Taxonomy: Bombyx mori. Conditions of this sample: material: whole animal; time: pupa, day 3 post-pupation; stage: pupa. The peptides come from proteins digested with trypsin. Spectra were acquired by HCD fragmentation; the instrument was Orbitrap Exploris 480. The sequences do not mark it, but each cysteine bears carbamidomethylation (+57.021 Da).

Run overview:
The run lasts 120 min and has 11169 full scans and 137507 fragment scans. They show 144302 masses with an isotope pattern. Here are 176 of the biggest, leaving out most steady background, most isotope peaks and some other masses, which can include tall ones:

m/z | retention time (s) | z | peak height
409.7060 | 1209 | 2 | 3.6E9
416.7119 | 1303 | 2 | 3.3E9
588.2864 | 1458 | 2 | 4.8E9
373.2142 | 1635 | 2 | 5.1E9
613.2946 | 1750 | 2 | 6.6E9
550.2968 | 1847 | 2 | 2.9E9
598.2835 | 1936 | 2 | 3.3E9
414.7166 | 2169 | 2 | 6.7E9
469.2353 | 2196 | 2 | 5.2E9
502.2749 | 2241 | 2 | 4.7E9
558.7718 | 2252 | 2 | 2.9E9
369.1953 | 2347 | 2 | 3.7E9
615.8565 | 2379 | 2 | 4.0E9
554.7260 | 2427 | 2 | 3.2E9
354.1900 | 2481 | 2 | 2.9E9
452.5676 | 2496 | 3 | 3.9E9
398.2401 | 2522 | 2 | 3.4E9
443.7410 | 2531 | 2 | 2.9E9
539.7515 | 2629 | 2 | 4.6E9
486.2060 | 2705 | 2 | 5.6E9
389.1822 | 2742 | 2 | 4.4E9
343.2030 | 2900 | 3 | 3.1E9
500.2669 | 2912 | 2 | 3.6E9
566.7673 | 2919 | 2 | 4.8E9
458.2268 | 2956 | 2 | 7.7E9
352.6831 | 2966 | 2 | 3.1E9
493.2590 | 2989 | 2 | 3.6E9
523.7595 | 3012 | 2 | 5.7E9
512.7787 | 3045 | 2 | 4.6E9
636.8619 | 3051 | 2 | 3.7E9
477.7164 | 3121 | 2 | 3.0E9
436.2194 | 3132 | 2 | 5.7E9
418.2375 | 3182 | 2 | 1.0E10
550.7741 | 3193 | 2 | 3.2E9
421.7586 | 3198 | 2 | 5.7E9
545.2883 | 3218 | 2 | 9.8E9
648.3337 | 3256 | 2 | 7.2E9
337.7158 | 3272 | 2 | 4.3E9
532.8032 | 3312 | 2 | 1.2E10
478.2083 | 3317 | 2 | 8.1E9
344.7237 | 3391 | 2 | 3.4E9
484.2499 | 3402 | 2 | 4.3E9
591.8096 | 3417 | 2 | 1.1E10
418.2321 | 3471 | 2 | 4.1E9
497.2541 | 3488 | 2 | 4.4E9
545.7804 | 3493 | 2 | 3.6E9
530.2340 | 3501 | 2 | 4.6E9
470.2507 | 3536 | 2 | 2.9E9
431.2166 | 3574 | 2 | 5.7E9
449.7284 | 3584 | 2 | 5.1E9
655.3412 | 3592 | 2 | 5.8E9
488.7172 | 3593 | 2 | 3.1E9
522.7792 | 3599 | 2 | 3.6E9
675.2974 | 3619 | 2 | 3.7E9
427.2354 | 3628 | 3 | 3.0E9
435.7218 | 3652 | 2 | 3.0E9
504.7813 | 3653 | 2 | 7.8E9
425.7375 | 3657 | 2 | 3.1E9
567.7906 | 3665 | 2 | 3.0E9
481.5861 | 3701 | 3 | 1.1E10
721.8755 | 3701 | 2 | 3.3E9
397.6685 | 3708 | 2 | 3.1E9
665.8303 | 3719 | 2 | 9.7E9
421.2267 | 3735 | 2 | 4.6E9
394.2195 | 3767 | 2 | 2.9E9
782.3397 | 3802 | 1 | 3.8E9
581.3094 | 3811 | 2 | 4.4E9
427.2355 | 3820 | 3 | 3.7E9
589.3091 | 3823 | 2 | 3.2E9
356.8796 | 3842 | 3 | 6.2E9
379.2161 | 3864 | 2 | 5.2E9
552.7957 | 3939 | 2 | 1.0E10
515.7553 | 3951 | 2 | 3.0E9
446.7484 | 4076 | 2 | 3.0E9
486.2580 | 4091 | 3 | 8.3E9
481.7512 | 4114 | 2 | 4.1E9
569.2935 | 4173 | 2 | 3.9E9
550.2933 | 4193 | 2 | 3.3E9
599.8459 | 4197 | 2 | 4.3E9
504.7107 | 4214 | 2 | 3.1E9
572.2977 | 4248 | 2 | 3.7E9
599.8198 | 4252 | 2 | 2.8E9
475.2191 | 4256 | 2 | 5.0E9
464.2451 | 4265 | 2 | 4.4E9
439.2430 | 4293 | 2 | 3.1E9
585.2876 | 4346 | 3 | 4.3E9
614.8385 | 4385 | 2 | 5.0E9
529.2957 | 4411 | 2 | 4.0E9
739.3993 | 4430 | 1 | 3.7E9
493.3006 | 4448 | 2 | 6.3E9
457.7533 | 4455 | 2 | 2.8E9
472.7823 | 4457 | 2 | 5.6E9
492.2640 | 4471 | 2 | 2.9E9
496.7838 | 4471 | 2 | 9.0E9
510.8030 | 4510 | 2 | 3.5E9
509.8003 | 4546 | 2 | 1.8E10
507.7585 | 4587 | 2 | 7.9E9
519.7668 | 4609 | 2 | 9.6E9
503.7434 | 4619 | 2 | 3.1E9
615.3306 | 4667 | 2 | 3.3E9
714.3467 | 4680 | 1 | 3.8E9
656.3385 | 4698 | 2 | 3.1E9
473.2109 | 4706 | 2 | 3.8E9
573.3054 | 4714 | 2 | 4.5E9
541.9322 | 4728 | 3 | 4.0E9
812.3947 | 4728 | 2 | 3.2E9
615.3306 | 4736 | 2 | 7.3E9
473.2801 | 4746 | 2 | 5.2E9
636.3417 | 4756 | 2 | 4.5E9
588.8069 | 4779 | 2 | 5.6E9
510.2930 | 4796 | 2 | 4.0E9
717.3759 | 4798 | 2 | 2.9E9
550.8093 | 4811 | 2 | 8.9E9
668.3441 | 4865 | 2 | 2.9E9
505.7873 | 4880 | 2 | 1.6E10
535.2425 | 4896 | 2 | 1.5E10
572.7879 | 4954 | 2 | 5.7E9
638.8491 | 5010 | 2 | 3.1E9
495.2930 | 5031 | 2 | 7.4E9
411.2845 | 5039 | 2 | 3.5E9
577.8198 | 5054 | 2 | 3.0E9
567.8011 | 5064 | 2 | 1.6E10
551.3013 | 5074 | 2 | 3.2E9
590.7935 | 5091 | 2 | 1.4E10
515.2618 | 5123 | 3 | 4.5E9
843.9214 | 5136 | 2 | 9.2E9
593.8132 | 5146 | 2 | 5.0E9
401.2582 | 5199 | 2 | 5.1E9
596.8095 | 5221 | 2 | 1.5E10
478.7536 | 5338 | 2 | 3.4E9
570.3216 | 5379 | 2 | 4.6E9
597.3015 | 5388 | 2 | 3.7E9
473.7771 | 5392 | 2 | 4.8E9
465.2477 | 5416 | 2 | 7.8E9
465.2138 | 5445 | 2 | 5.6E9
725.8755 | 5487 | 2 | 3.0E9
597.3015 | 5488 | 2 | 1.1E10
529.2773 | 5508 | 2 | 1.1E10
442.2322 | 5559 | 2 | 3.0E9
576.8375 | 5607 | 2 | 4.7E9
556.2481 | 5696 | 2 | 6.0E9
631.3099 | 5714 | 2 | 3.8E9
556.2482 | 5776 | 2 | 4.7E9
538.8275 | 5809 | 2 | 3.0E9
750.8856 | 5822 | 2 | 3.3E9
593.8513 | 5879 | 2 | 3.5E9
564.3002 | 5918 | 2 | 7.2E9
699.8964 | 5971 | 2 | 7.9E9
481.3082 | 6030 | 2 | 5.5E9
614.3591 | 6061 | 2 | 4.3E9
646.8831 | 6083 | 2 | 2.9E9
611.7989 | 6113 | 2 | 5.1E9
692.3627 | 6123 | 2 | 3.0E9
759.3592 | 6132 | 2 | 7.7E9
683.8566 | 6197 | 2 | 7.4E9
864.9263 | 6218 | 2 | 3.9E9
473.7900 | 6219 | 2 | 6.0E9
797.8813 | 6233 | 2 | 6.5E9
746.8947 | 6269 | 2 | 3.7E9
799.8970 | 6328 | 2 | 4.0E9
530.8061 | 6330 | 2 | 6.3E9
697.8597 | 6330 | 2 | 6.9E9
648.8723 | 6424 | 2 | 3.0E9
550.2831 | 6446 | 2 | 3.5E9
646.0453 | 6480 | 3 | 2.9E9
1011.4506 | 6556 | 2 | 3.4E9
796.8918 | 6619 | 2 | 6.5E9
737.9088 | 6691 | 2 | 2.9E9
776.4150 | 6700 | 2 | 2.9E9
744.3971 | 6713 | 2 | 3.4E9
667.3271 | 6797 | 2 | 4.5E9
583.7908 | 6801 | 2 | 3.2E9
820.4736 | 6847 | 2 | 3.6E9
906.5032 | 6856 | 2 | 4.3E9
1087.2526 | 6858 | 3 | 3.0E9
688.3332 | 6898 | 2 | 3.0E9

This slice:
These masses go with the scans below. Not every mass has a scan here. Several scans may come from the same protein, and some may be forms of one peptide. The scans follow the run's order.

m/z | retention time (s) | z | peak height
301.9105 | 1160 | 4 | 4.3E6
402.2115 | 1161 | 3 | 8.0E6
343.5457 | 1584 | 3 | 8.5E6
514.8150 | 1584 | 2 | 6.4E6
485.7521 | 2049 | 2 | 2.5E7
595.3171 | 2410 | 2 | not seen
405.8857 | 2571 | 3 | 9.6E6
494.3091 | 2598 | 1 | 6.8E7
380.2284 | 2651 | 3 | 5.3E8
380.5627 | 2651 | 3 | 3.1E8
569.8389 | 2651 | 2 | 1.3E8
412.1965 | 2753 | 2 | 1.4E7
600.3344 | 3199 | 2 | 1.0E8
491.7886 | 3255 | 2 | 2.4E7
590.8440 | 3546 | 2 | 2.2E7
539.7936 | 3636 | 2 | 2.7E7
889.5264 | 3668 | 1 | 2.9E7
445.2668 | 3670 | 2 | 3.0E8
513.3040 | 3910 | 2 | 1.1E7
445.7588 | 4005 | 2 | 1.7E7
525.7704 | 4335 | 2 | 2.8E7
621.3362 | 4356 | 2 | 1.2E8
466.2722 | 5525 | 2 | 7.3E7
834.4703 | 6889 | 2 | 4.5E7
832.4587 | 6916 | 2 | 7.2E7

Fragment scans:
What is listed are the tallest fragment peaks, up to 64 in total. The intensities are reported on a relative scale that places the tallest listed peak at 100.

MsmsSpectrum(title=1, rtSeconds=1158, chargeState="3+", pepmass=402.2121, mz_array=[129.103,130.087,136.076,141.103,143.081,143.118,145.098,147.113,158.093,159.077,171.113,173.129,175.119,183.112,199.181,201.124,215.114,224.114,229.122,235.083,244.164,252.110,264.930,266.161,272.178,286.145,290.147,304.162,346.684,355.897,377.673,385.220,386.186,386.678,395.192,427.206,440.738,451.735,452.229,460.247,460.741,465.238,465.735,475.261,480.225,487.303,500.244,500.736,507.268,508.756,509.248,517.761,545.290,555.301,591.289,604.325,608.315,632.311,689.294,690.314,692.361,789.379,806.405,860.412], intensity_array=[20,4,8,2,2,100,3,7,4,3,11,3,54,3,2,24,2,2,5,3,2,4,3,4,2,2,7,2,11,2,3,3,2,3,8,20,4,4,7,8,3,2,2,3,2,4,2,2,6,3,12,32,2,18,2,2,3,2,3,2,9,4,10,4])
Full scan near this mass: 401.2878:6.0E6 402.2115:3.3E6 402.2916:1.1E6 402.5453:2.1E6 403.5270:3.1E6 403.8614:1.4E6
Peak annotations: 175.119 y1; 290.147 y2; 427.206 y3; 555.301 y4; 692.361 y5; 346.684 y5^2+; 806.405 y6; 460.247 y7^2+; 517.761 y8^2+; 171.113 b2; 158.093 y1-NH3; 789.379 y6-NH3; 395.192 y6-NH3^2+; 451.735 y7-NH3^2+; 508.756 y8-H2O^2+; 509.248 y8-NH3^2+; 632.311 b6-H2O; 143.118 a2; 224.114 int. NH-CO; 252.110 int. NH; 266.161 int. HK; 480.225 int. DINH
Peptide: GIDINHKHDR (0.99)
Source protein: Large ribosomal subunit protein eL18 (RpL18, Q5UAS1)

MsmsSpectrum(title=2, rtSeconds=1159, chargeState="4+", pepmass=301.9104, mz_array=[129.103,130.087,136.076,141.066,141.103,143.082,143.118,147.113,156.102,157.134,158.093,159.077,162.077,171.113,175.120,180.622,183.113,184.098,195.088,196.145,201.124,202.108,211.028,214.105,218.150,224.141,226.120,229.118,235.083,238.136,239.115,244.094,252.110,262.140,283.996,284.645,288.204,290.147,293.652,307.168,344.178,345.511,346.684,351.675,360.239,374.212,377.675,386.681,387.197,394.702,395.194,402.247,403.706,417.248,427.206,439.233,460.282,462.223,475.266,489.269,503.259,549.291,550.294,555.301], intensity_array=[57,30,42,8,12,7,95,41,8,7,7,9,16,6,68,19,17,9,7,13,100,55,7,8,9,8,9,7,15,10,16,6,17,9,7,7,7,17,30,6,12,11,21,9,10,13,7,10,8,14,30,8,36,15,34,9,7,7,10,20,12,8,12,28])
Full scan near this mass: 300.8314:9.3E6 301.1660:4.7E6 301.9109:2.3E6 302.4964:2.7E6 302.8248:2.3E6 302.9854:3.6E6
The same neutral mass as scan 1, at another charge and at about the same time. The peaks in common include scan 1's b2, y1, y2, y3, y4 and y5^2+.
Peak annotations: 175.120 y1; 290.147 y2; 427.206 y3; 214.105 y3^2+; 555.301 y4; 346.684 y5^2+; 403.706 y6^2+; 307.168 y7^3+; 345.511 y8^3+; 171.113 b2; 344.178 b9^3+; 158.093 y1-NH3; 394.702 y6-H2O^2+; 395.194 y6-NH3^2+; 143.118 a2
Peptide: GIDINHKHDR (0.99)
Source protein: Large ribosomal subunit protein eL18 (RpL18, Q5UAS1)

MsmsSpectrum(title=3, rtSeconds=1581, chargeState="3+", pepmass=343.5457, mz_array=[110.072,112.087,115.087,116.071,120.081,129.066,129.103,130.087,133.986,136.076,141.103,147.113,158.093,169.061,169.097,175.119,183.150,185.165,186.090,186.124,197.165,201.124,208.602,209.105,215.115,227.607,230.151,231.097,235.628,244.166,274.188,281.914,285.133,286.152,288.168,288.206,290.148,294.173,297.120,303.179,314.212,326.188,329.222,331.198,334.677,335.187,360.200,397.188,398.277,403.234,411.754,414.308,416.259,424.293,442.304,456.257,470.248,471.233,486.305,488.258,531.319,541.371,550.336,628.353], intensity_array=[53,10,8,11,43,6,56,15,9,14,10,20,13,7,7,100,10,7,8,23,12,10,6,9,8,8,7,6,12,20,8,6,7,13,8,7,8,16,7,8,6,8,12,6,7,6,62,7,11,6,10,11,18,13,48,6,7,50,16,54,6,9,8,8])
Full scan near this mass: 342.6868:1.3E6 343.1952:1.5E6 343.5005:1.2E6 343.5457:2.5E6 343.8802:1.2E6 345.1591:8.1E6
Peak annotations: 175.119 y1; 303.179 y2; 360.200 y3; 488.258 y4; 230.151 b2; 329.222 b3; 442.304 b4; 541.371 b5; 158.093 y1-NH3; 286.152 y2-NH3; 470.248 y4-H2O; 471.233 y4-NH3; 424.293 b4-H2O; 414.308 a4; 112.087 imm. R-NH3
Peptide: KTVLVQGQR (0.99)
Source protein: Large ribosomal subunit protein eL18 (RpL18, Q5UAS1)

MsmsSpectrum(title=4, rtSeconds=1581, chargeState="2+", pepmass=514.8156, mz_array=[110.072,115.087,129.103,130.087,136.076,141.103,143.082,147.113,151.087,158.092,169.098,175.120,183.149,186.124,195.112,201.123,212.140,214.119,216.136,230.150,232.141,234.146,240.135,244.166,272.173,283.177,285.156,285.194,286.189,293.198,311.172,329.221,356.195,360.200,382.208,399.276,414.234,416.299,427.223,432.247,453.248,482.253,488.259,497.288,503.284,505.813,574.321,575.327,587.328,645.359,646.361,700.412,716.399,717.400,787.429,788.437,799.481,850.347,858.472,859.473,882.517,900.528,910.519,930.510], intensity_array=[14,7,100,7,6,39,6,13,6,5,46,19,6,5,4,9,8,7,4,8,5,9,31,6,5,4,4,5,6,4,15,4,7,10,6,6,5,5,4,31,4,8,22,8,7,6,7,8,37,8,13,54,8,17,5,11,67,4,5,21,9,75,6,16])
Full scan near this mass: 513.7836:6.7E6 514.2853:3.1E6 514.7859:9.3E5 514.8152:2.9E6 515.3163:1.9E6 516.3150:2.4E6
Same neutral mass as scan 3, in a different charge state and at about the same time. Shared peaks include that scan's b2, b3, y1, y3 and y4.
Peak annotations: 175.120 y1; 360.200 y3; 488.259 y4; 587.328 y5; 700.412 y6; 799.481 y7; 900.528 y8; 230.150 b2; 329.221 b3; 158.092 y1-NH3; 882.517 y8-H2O; 212.140 b2-H2O; 505.813 parent-H2O^2+; 285.156 int. VQG
Peptide: KTVLVQGQR (0.99)
Source protein: Large ribosomal subunit protein eL18 (RpL18, Q5UAS1)

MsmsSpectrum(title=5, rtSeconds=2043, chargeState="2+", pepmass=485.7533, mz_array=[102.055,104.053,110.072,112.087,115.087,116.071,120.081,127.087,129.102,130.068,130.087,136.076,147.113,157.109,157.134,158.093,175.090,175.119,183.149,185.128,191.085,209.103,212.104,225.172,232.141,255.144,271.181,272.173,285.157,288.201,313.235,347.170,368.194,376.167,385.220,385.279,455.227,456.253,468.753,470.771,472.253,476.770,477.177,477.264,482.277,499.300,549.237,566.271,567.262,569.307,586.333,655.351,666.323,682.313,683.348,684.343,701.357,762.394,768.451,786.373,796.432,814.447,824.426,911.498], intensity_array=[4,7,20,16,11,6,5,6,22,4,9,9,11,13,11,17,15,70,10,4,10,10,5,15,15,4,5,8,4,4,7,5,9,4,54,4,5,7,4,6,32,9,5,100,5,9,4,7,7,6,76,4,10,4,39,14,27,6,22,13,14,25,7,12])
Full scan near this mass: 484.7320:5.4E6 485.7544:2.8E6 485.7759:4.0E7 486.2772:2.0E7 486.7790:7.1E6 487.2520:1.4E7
Peak annotations: 175.119 y1; 272.173 y2; 472.253 y4; 786.373 y8; 185.128 b2; 157.109 y1-H2O; 158.093 y1-NH3; 255.144 y2-NH3; 455.227 y4-NH3; 157.134 a2; 102.055 imm. E; 112.087 imm. R-NH3
Peptide: AIGADAAEPR (0.90)
Source protein: ATP-binding cassette sub-family F member 1 (101746856, A0A8R2ANH0)
Further peaks fit a co-eluting peptide: RIDSPNLR, 2+, precursor 485.78. Ions: 288.201 y2; 385.220 b3; 499.300 y4; 569.307 b5; 586.333 y5; 683.348 b6; 701.357 y6; 796.432 b7; 814.447 y7

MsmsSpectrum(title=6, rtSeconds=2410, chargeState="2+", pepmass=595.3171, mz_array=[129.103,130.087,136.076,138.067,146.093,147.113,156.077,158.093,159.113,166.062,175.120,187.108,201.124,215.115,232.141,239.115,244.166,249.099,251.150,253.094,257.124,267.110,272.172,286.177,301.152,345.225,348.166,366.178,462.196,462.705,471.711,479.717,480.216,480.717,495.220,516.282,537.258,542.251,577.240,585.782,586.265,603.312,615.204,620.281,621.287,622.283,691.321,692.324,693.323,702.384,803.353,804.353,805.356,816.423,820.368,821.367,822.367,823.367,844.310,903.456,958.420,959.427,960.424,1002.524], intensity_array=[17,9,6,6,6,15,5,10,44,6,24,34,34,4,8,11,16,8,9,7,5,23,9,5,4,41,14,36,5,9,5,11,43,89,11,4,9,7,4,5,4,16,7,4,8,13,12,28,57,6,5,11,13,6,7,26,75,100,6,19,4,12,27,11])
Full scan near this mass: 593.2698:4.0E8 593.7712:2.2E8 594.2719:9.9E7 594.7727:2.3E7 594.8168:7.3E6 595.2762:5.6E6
Peak annotations: 147.113 y1; 244.166 y2; 516.282 y5; 603.312 y6; 702.384 y7; 816.423 y8; 903.456 y9; 1002.524 y10; 187.108 b2; 286.177 b3; 129.103 y1-H2O; 130.087 y1-NH3; 159.113 a2
Peptide: SVVSNVSSNAPK via the M+1 peak (0.99)
Source protein: ATP-binding cassette sub-family F member 1 (101746856, A0A8R2ANH0)

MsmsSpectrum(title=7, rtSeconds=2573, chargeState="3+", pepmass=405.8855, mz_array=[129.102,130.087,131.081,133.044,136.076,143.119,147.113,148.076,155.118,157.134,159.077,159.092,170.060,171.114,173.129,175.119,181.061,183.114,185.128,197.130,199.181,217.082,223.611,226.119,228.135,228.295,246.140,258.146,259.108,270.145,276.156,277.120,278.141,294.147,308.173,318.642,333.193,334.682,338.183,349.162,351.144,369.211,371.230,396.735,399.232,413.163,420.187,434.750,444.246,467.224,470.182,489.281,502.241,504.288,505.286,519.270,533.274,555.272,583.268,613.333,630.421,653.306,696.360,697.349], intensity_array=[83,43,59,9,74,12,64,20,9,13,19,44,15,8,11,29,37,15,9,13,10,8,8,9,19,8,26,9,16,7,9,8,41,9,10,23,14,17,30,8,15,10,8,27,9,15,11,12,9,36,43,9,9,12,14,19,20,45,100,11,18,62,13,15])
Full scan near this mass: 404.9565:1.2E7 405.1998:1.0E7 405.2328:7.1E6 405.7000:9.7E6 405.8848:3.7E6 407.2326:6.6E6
Peak annotations: 147.113 y1; 276.156 y2; 613.333 y5; 399.232 y7^2+; 434.750 y8^2+; 129.102 y1-H2O; 130.087 y1-NH3; 258.146 y2-H2O
Peptide: M(ox)TVAALHVTEK (0.90)
Source protein: Large ribosomal subunit protein eL18 (RpL18, Q5UAS1)

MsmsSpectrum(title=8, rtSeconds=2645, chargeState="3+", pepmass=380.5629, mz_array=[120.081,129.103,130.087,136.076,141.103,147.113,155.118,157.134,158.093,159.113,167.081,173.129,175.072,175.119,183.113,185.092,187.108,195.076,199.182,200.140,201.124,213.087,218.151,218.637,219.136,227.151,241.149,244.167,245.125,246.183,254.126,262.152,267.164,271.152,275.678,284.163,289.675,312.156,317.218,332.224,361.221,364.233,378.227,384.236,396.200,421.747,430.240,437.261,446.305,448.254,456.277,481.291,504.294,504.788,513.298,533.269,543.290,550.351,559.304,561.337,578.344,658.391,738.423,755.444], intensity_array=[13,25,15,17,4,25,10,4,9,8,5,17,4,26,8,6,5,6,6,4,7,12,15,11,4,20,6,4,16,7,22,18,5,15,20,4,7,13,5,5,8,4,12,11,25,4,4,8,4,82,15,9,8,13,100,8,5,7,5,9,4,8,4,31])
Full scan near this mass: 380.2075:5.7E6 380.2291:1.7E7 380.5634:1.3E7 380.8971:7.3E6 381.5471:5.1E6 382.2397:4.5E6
Peak annotations: 175.119 y1; 262.152 y2; 361.221 y3; 448.254 y4; 561.337 y5; 658.391 y6; 755.444 y7; 378.227 y7^2+; 456.277 y8^2+; 513.298 y9^2+; 384.236 b3; 481.291 b4; 241.149 b4^2+; 578.344 b5; 289.675 b5^2+; 158.093 y1-NH3; 245.125 y2-NH3; 430.240 y4-H2O; 738.423 y7-NH3; 504.294 y9-H2O^2+; 504.788 y9-NH3^2+; 200.140 a2; 550.351 a5; 159.113 int. SV-CO; 173.129 int. IS-CO; 183.113 int. IS-H2O; 187.108 int. SV; 201.124 int. IS; 271.152 int. NR
Peptide: INRPPISVSR via the M+1 peak (0.99)
Source protein: Large ribosomal subunit protein eL18 (RpL18, Q5UAS1)

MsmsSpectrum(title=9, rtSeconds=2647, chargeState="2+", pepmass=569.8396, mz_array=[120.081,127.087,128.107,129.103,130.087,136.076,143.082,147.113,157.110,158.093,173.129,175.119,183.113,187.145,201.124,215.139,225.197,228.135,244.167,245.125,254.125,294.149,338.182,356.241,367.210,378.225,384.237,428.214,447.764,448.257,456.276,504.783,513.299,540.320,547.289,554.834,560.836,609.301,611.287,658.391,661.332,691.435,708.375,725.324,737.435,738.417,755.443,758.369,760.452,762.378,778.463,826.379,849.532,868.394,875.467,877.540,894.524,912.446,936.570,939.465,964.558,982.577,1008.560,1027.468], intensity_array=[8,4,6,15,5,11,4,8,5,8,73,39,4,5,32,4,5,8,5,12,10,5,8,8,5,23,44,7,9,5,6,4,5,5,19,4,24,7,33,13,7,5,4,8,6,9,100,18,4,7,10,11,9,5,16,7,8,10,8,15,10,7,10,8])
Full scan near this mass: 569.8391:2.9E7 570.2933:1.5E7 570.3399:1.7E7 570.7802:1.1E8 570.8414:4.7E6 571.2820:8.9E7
Peak annotations: 175.119 y1; 448.257 y4; 658.391 y6; 755.443 y7; 378.225 y7^2+; 456.276 y8^2+; 513.299 y9^2+; 228.135 b2; 384.237 b3; 778.463 b7; 964.558 b9; 157.110 y1-H2O; 158.093 y1-NH3; 245.125 y2-NH3; 737.435 y7-H2O; 738.417 y7-NH3; 894.524 y8-NH3; 447.764 y8-NH3^2+; 1008.560 y9-NH3; 504.783 y9-NH3^2+; 367.210 b3-NH3; 760.452 b7-H2O; 356.241 a3; 936.570 a9; 560.836 parent-H2O^2+; 173.129 int. IS-CO; 183.113 int. IS-H2O; 201.124 int. IS
Peptide: INRPPISVSR (0.99)
Source protein: Large ribosomal subunit protein eL18 (RpL18, Q5UAS1)

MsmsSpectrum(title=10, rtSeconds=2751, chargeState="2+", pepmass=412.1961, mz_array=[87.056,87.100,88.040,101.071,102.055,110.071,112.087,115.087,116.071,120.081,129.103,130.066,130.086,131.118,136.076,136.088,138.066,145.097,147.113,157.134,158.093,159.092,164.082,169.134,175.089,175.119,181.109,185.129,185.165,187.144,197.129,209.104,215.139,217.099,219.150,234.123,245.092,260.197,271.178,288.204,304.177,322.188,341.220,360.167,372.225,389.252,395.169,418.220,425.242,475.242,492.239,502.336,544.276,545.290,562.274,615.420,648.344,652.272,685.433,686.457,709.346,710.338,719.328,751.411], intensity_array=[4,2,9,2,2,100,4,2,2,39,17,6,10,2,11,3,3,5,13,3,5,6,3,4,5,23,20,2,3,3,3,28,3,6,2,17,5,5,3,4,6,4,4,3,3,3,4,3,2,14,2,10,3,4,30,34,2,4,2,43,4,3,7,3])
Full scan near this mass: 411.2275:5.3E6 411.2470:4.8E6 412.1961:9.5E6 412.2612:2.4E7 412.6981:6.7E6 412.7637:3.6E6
Peak annotations: 175.119 y1; 418.220 y3; 475.242 y4; 562.274 y5; 709.346 y6; 158.093 y1-NH3; 245.092 b2-NH3; 87.056 a1; 234.123 a2; 112.087 imm. R-NH3; 120.081 imm. F; 159.092 imm. W
Peptide: NFSGGWR (0.99)
Source protein: ATP-binding cassette sub-family F member 1 (101746856, A0A8R2ANH0)
Further peaks fit a co-eluting peptide: HAILTIR, 2+, precursor 412.26. Ions: 209.104 b2; 288.204 y2; 322.188 b3; 389.252 y3; 502.336 y4; 615.420 y5; 686.457 y6

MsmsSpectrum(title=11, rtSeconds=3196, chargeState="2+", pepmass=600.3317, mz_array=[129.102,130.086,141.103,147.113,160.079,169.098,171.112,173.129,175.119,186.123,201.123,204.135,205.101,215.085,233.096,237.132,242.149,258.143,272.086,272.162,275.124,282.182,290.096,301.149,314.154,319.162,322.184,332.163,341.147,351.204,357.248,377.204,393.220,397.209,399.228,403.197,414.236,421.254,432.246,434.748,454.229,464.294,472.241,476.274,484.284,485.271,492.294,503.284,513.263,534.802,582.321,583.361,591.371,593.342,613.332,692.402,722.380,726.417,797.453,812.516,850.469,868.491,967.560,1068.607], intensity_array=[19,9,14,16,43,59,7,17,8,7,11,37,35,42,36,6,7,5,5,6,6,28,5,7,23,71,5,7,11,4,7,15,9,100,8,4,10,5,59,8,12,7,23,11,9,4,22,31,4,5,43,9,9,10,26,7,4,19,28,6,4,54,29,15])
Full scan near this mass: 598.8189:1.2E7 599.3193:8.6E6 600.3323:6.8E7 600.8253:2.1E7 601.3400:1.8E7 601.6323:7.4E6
Compared with scan 7, this peptide measures about 15.99 Da lighter. Recurring here: scan 7's y1, y5, y7^2+ and y8^2+.
Peak annotations: 147.113 y1; 377.204 y3; 476.274 y4; 613.332 y5; 726.417 y6; 797.453 y7; 399.228 y7^2+; 868.491 y8; 434.748 y8^2+; 967.560 y9; 484.284 y9^2+; 1068.607 y10; 534.802 y10^2+; 233.096 b2; 332.163 b3; 403.197 b4; 129.102 y1-H2O; 130.086 y1-NH3; 258.143 y2-H2O; 215.085 b2-H2O; 314.154 b3-H2O; 205.101 a2; 242.149 int. VAA; 272.162 int. TVA; 421.254 int. ALHV
Peptide: MTVAALHVTEK (0.90)
Source protein: Large ribosomal subunit protein eL18 (RpL18, Q5UAS1)

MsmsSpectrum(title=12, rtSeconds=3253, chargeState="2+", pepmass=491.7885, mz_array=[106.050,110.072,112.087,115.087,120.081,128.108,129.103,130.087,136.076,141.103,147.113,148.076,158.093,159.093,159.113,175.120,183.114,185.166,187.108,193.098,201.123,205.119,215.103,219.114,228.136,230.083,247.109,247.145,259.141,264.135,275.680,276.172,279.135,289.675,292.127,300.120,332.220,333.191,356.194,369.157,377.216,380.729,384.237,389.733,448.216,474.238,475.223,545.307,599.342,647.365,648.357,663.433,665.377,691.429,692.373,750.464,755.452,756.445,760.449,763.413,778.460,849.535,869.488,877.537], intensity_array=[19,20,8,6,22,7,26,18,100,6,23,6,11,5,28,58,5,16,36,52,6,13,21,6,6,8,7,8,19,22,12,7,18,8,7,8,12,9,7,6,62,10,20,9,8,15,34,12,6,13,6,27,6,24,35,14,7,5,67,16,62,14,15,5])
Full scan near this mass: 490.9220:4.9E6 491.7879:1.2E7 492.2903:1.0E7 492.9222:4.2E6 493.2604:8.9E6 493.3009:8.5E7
Against scan 9, the neutral mass is about 156.10 Da lighter. The peaks in common include scan 9's b2, b3 and b7. Moved by the same mass: that scan's y7 to 599.342 (y6 here).
Peak annotations: 106.050 y1; 205.119 y2; 599.342 y6; 869.488 y8; 228.136 b2; 384.237 b3; 289.675 b5^2+; 691.429 b6; 778.460 b7; 389.733 b7^2+; 877.537 b8; 187.108 y2-H2O; 760.449 b7-H2O; 380.729 b7-H2O^2+; 663.433 a6; 750.464 a7; 849.535 a8; 112.087 imm. R-NH3
Peptide: INRPPISVS (0.99)
Source protein: Large ribosomal subunit protein eL18 (RpL18, Q5UAS1)

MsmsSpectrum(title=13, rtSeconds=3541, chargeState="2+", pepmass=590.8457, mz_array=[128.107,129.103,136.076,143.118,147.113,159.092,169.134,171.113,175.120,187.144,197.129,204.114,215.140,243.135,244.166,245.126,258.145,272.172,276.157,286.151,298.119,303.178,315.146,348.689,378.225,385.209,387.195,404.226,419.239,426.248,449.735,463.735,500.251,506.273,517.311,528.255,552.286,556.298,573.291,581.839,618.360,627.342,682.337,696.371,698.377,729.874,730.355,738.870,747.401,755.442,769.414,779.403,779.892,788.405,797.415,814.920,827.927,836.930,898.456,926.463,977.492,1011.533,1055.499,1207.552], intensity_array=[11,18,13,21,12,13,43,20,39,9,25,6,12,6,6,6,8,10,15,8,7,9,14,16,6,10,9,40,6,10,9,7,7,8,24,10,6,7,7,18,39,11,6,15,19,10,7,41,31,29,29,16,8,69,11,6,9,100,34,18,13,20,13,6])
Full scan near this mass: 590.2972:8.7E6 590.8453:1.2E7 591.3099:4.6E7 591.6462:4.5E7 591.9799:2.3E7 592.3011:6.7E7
Peak annotations: no ion series assigned
Peptide: none found

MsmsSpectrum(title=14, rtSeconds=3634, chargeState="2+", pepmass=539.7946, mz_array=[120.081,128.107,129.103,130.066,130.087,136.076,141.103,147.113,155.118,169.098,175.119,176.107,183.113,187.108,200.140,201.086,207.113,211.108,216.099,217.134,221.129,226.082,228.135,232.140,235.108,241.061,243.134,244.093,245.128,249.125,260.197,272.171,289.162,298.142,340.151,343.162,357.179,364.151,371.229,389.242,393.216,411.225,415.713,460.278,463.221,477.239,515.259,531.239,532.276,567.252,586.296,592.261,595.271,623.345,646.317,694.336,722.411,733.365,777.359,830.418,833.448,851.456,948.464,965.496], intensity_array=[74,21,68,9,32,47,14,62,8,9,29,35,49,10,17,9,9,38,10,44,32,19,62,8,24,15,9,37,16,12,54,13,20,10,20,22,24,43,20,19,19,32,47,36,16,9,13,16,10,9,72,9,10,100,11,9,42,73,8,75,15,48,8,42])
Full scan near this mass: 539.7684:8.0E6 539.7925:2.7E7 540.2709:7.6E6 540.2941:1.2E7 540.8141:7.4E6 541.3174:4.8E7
Peak annotations: 147.113 y1; 260.197 y2; 389.242 y3; 460.278 y4; 623.345 y5; 722.411 y6; 851.456 y7; 965.496 y8; 228.135 b2; 357.179 b3; 129.103 y1-H2O; 130.087 y1-NH3; 371.229 y3-H2O; 833.448 y7-H2O; 948.464 y8-NH3; 211.108 b2-NH3; 340.151 b3-NH3; 200.140 a2; 343.162 int. NEV; 364.151 int. YAE; 463.221 int. EVYA; 477.239 int. YAEL; 136.076 imm. Y
Peptide: LNEVYAELK (0.99)
Source protein: ATP-binding cassette sub-family F member 1 (101746856, A0A8R2ANH0)

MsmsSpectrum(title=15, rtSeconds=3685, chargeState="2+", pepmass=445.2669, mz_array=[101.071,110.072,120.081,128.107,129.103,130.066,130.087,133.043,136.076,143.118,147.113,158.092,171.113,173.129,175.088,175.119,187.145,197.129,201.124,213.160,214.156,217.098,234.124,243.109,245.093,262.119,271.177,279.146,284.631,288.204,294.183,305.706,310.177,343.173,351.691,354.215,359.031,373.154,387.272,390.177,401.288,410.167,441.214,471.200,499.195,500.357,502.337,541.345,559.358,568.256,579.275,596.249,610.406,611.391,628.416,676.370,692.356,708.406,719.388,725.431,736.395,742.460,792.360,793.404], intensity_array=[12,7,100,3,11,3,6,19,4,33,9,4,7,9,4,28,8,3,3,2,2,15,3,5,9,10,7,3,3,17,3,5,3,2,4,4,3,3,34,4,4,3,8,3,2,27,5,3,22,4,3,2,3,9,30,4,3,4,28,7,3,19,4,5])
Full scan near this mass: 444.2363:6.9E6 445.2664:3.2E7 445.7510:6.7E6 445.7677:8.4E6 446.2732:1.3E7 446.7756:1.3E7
Peak annotations: 175.119 y1; 288.204 y2; 387.272 y3; 500.357 y4; 628.416 y5; 742.460 y6; 262.119 b2; 390.177 b3; 158.092 y1-NH3; 271.177 y2-NH3; 611.391 y5-NH3; 725.431 y6-NH3; 245.093 b2-NH3; 373.154 b3-NH3; 234.124 a2; 213.160 int. IV; 243.109 int. NQ; 101.071 imm. Q; 120.081 imm. F
Peptide: FNQIVLR (0.99)
Source protein: Large ribosomal subunit protein eL18 (RpL18, Q5UAS1)
Further peaks fit a co-eluting peptide: GLCGTLLR, 2+, precursor 445.25. Ions: 171.113 b2; 401.288 y3; 502.337 y4; 559.358 y5; 719.388 y6

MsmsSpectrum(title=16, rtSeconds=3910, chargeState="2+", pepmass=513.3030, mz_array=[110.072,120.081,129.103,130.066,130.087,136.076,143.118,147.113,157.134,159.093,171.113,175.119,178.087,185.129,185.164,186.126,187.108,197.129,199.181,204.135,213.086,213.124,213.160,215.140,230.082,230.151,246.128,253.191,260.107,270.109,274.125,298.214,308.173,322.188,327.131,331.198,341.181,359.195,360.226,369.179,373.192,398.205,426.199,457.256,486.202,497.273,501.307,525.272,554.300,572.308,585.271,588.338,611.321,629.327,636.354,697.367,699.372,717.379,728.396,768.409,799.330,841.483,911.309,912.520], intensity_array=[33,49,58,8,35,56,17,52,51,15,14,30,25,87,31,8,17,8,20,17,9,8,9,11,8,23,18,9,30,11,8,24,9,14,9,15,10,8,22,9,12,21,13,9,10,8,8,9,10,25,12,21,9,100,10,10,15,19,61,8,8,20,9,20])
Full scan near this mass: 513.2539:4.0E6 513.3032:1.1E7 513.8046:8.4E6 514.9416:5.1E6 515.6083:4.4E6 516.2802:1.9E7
Peak annotations: 147.113 y1; 204.135 y2; 360.226 y4; 572.308 y6; 629.327 y7; 728.396 y8; 841.483 y9; 912.520 y10; 185.129 b2; 298.214 b3; 129.103 y1-H2O; 130.087 y1-NH3; 186.126 y2-H2O; 187.108 y2-NH3; 157.134 a2; 270.109 int. GPN(deam); 327.131 int. GPN(deam)G; 369.179 int. VGPN(deam); 426.199 int. PN(deam)GVG
Peptide: IAIVGPN(deam)GVGK (0.98)
Source protein: ATP-binding cassette sub-family F member 1 (101746856, A0A8R2ANH0)

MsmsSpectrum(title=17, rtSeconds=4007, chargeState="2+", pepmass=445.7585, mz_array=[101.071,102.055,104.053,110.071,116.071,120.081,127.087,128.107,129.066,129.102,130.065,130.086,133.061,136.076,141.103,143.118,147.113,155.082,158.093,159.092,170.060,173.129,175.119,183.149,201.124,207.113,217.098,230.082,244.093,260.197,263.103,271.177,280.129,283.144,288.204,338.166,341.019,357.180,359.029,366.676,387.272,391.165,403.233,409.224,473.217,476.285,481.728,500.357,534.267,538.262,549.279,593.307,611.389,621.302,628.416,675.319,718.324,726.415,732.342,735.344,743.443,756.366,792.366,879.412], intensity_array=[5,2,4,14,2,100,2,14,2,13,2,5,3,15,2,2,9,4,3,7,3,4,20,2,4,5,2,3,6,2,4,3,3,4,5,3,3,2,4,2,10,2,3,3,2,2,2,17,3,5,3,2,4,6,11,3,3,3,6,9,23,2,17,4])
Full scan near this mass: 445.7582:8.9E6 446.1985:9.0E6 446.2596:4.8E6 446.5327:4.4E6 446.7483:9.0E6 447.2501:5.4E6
Against scan 15, the neutral mass is about 0.98 Da heavier. Shared peaks include scan 15's y1, y2, y3, y4 and y5. Shifted by that mass: scan 15's b2 to 263.103, b3 to 391.165, y6 to 743.443.
Peak annotations: 175.119 y1; 288.204 y2; 387.272 y3; 500.357 y4; 628.416 y5; 743.443 y6; 263.103 b2; 391.165 b3; 158.093 y1-NH3; 271.177 y2-NH3; 611.389 y5-NH3; 726.415 y6-NH3; 244.093 int. N(deam)Q; 357.180 int. N(deam)QI; 101.071 imm. Q; 120.081 imm. F
Peptide: FN(deam)QIVLR (0.99)
Source protein: Large ribosomal subunit protein eL18 (RpL18, Q5UAS1)

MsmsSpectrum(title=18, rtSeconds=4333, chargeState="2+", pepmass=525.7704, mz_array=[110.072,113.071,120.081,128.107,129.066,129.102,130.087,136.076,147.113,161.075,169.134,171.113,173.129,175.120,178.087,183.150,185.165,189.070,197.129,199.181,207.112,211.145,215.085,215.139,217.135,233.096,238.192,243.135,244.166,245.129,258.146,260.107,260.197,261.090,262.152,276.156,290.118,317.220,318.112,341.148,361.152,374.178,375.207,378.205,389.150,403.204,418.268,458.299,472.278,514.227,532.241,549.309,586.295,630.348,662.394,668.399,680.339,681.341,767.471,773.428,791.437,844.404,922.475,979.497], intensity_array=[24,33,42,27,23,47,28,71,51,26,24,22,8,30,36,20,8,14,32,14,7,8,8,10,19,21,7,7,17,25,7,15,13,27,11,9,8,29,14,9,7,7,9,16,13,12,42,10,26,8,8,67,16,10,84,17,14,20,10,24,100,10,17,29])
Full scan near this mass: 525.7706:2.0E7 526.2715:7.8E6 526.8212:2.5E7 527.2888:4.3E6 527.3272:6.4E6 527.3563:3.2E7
Peak annotations: 147.113 y1; 317.220 y2; 418.268 y3; 549.309 y4; 662.394 y5; 791.437 y6; 922.475 y7; 260.107 b2; 389.150 b3; 129.102 y1-H2O; 130.087 y1-NH3; 773.428 y6-H2O; 361.152 a3; 374.178 int. MEL; 403.204 int. MTK(ac)
Peptide: QMELMTK(ac)K (0.90)
Source protein: ATP-binding cassette sub-family F member 1 (101746856, A0A8R2ANH0)

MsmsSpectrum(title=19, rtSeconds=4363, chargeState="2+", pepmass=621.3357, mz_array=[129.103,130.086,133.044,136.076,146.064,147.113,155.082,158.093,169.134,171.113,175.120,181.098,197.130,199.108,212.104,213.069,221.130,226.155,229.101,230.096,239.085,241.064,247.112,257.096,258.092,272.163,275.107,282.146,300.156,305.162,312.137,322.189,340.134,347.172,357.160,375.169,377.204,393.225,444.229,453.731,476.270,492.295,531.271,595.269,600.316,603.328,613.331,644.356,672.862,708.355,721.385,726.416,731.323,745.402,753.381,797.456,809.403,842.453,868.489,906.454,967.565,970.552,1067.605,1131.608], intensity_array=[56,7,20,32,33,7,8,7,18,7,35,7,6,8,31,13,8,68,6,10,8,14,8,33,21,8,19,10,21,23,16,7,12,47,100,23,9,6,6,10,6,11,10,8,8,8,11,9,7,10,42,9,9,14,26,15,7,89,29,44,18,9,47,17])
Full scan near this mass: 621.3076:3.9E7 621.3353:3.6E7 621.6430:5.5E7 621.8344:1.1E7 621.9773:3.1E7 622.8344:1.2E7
Compared with scan 11, the neutral mass is about 42.01 Da heavier. Recurring here: scan 11's y1, y3, y4, y5, y6, y7, y8 and y9. Moved by the same mass: that scan's b2 to 275.107.
Peak annotations: 147.113 y1; 377.204 y3; 476.270 y4; 613.331 y5; 726.416 y6; 797.456 y7; 868.489 y8; 967.565 y9; 275.107 b2; 129.103 y1-H2O; 130.086 y1-NH3; 257.096 b2-H2O; 146.064 a1; 247.112 a2
Peptide: (+26)-M(ox)TVAALHVTEK (0.80)
Source protein: Large ribosomal subunit protein eL18 (RpL18, Q5UAS1), if the peptide is right

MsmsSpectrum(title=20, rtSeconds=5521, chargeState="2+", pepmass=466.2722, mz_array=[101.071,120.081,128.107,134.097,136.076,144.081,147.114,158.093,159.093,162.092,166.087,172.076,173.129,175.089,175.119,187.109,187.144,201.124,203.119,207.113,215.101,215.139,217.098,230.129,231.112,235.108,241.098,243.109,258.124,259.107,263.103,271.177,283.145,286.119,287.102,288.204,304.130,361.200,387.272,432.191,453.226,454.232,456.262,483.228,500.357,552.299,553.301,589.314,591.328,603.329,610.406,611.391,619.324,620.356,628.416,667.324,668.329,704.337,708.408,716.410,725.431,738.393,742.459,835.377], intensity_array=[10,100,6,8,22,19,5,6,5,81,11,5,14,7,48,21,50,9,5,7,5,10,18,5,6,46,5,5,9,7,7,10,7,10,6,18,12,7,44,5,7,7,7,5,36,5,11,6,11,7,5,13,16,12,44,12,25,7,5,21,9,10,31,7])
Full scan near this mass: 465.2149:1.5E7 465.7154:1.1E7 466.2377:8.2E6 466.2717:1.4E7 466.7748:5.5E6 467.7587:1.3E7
Relative to scan 15, this peptide measures about 42.01 Da heavier. Recurring here: scan 15's y1, y2, y3, y4, y5 and y6. Moved by the same mass: that scan's b2 to 304.130, b3 to 432.191.
Peak annotations: 175.119 y1; 288.204 y2; 387.272 y3; 500.357 y4; 628.416 y5; 742.459 y6; 304.130 b2; 432.191 b3; 158.093 y1-NH3; 271.177 y2-NH3; 611.391 y5-NH3; 725.431 y6-NH3; 286.119 b2-H2O; 287.102 b2-NH3; 162.092 a1; 243.109 int. NQ; 101.071 imm. Q; 120.081 imm. F
Peptide: (ac)-FNQIVLR (0.85)
Source protein: Large ribosomal subunit protein eL18 (RpL18, Q5UAS1)

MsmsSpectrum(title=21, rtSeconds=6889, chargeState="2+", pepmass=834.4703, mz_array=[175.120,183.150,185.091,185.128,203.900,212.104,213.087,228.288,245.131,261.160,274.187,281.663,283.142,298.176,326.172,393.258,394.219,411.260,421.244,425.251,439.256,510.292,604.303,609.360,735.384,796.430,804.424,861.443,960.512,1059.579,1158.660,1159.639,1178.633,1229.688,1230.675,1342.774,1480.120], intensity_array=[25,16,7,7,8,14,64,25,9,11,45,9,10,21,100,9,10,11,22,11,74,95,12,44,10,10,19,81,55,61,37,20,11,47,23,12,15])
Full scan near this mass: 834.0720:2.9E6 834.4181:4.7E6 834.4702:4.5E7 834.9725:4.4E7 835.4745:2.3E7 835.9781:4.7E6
Peak annotations: 175.120 y1; 274.187 y2; 604.303 y5; 804.424 y7; 861.443 y8; 960.512 y9; 1059.579 y10; 1158.660 y11; 1229.688 y12; 1342.774 y13; 213.087 b2; 326.172 b3; 439.256 b4; 510.292 b5; 609.360 b6; 421.244 b4-H2O; 185.091 a2; 298.176 a3; 411.260 a4; 185.128 int. IA
Peptide: (+26)-EGLIAVVVGTVTNDVR (0.90)
Source protein: Large ribosomal subunit protein eL18 (RpL18, Q5UAS1)

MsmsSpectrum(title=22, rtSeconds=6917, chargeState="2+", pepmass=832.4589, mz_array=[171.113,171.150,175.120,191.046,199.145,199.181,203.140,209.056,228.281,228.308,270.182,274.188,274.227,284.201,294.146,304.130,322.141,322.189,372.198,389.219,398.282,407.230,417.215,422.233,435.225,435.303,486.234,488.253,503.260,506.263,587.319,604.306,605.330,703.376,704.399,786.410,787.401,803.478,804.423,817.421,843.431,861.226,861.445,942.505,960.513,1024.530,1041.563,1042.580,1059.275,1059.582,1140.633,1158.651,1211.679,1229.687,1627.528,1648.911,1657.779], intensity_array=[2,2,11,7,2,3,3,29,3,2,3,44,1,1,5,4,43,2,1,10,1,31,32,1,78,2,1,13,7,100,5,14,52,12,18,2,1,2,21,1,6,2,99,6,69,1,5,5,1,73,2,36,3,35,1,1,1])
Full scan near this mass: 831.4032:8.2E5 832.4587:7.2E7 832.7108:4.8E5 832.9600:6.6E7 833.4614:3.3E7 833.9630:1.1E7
Relative to scan 21, this peptide measures about 4.02 Da lighter. Recurring here: scan 21's y2, y5, y7, y8, y9, y10, y11 and y12. Moved by the same mass: that scan's b3 to 322.141, b4 to 435.225, b5 to 506.263, b6 to 605.330.
Peak annotations: 175.120 y1; 274.188 y2; 389.219 y3; 503.260 y4; 604.306 y5; 703.376 y6; 804.423 y7; 861.445 y8; 960.513 y9; 1059.582 y10; 1158.651 y11; 1229.687 y12; 209.056 b2; 322.141 b3; 435.225 b4; 506.263 b5; 605.330 b6; 704.399 b7; 486.234 y4-NH3; 786.410 y7-H2O; 787.401 y7-NH3; 843.431 y8-H2O; 942.505 y9-H2O; 1041.563 y10-H2O; 1140.633 y11-H2O; 1211.679 y12-H2O; 191.046 b2-H2O; 304.130 b3-H2O; 417.215 b4-H2O; 488.253 b5-H2O; 587.319 b6-H2O; 294.146 a3; 407.230 a4; 171.113 int. GL; 171.150 int. VV-CO; 199.145 int. VV; 270.182 int. AVV
Peptide: EGLIAVVVGTVTNDVR, carrying a sodium ion in place of a proton (+21.982 Da) at an undetermined site (0.90)
Source protein: Large ribosomal subunit protein eL18 (RpL18, Q5UAS1)

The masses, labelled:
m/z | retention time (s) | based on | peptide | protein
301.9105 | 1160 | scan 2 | GIDINHKHDR | RpL18
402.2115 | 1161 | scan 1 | GIDINHKHDR | RpL18
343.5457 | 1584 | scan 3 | KTVLVQGQR | RpL18
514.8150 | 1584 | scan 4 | KTVLVQGQR | RpL18
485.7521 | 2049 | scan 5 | AIGADAAEPR | ATP-binding cassette sub-family F member 1 (A0A8R2ANH0)
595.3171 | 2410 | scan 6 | SVVSNVSSNAPK via the M+1 peak | ATP-binding cassette sub-family F member 1 (A0A8R2ANH0)
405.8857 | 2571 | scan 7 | M(ox)TVAALHVTEK | RpL18
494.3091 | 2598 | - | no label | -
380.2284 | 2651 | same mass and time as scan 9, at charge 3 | INRPPISVSR | RpL18
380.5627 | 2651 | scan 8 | INRPPISVSR via the M+1 peak | RpL18
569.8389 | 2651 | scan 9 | INRPPISVSR | RpL18
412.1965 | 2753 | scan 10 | NFSGGWR | ATP-binding cassette sub-family F member 1 (A0A8R2ANH0)
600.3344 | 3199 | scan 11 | MTVAALHVTEK | RpL18
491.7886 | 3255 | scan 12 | INRPPISVS | RpL18
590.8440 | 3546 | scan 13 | no label | -
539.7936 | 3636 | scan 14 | LNEVYAELK | ATP-binding cassette sub-family F member 1 (A0A8R2ANH0)
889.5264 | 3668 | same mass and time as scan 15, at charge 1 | FNQIVLR | RpL18
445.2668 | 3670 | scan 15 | FNQIVLR | RpL18
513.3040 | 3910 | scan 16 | IAIVGPN(deam)GVGK | ATP-binding cassette sub-family F member 1 (A0A8R2ANH0)
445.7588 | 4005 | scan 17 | FN(deam)QIVLR | RpL18
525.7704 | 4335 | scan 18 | QMELMTK(ac)K | ATP-binding cassette sub-family F member 1 (A0A8R2ANH0)
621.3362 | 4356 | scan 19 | (+26)-M(ox)TVAALHVTEK (uncertain) | RpL18, if the peptide is right
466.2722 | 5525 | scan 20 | (ac)-FNQIVLR | RpL18
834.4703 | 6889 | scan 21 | (+26)-EGLIAVVVGTVTNDVR | RpL18
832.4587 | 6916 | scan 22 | EGLIAVVVGTVTNDVR with a sodium ion in place of a proton (+21.982 Da); the site is not settled | RpL18

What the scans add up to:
- Scans 1, 2, 3, 4, 7, 8, 9, 11, 12, 15, 17, 20, 21 and 22: 7 peptides of Large ribosomal subunit protein eL18 (RpL18, Q5UAS1). These scans cover residues 2-11, 43-49, 56-65, 76-91, 98-108 and 135-143 of its 183 residues. Scan 19 may belong here too.
- Scans 5, 6, 10, 14, 16 and 18: 6 peptides of ATP-binding cassette sub-family F member 1 (101746856, A0A8R2ANH0). These scans cover residues 175-186, 316-323, 464-482, 503-509 and 708-718 of its 906 residues.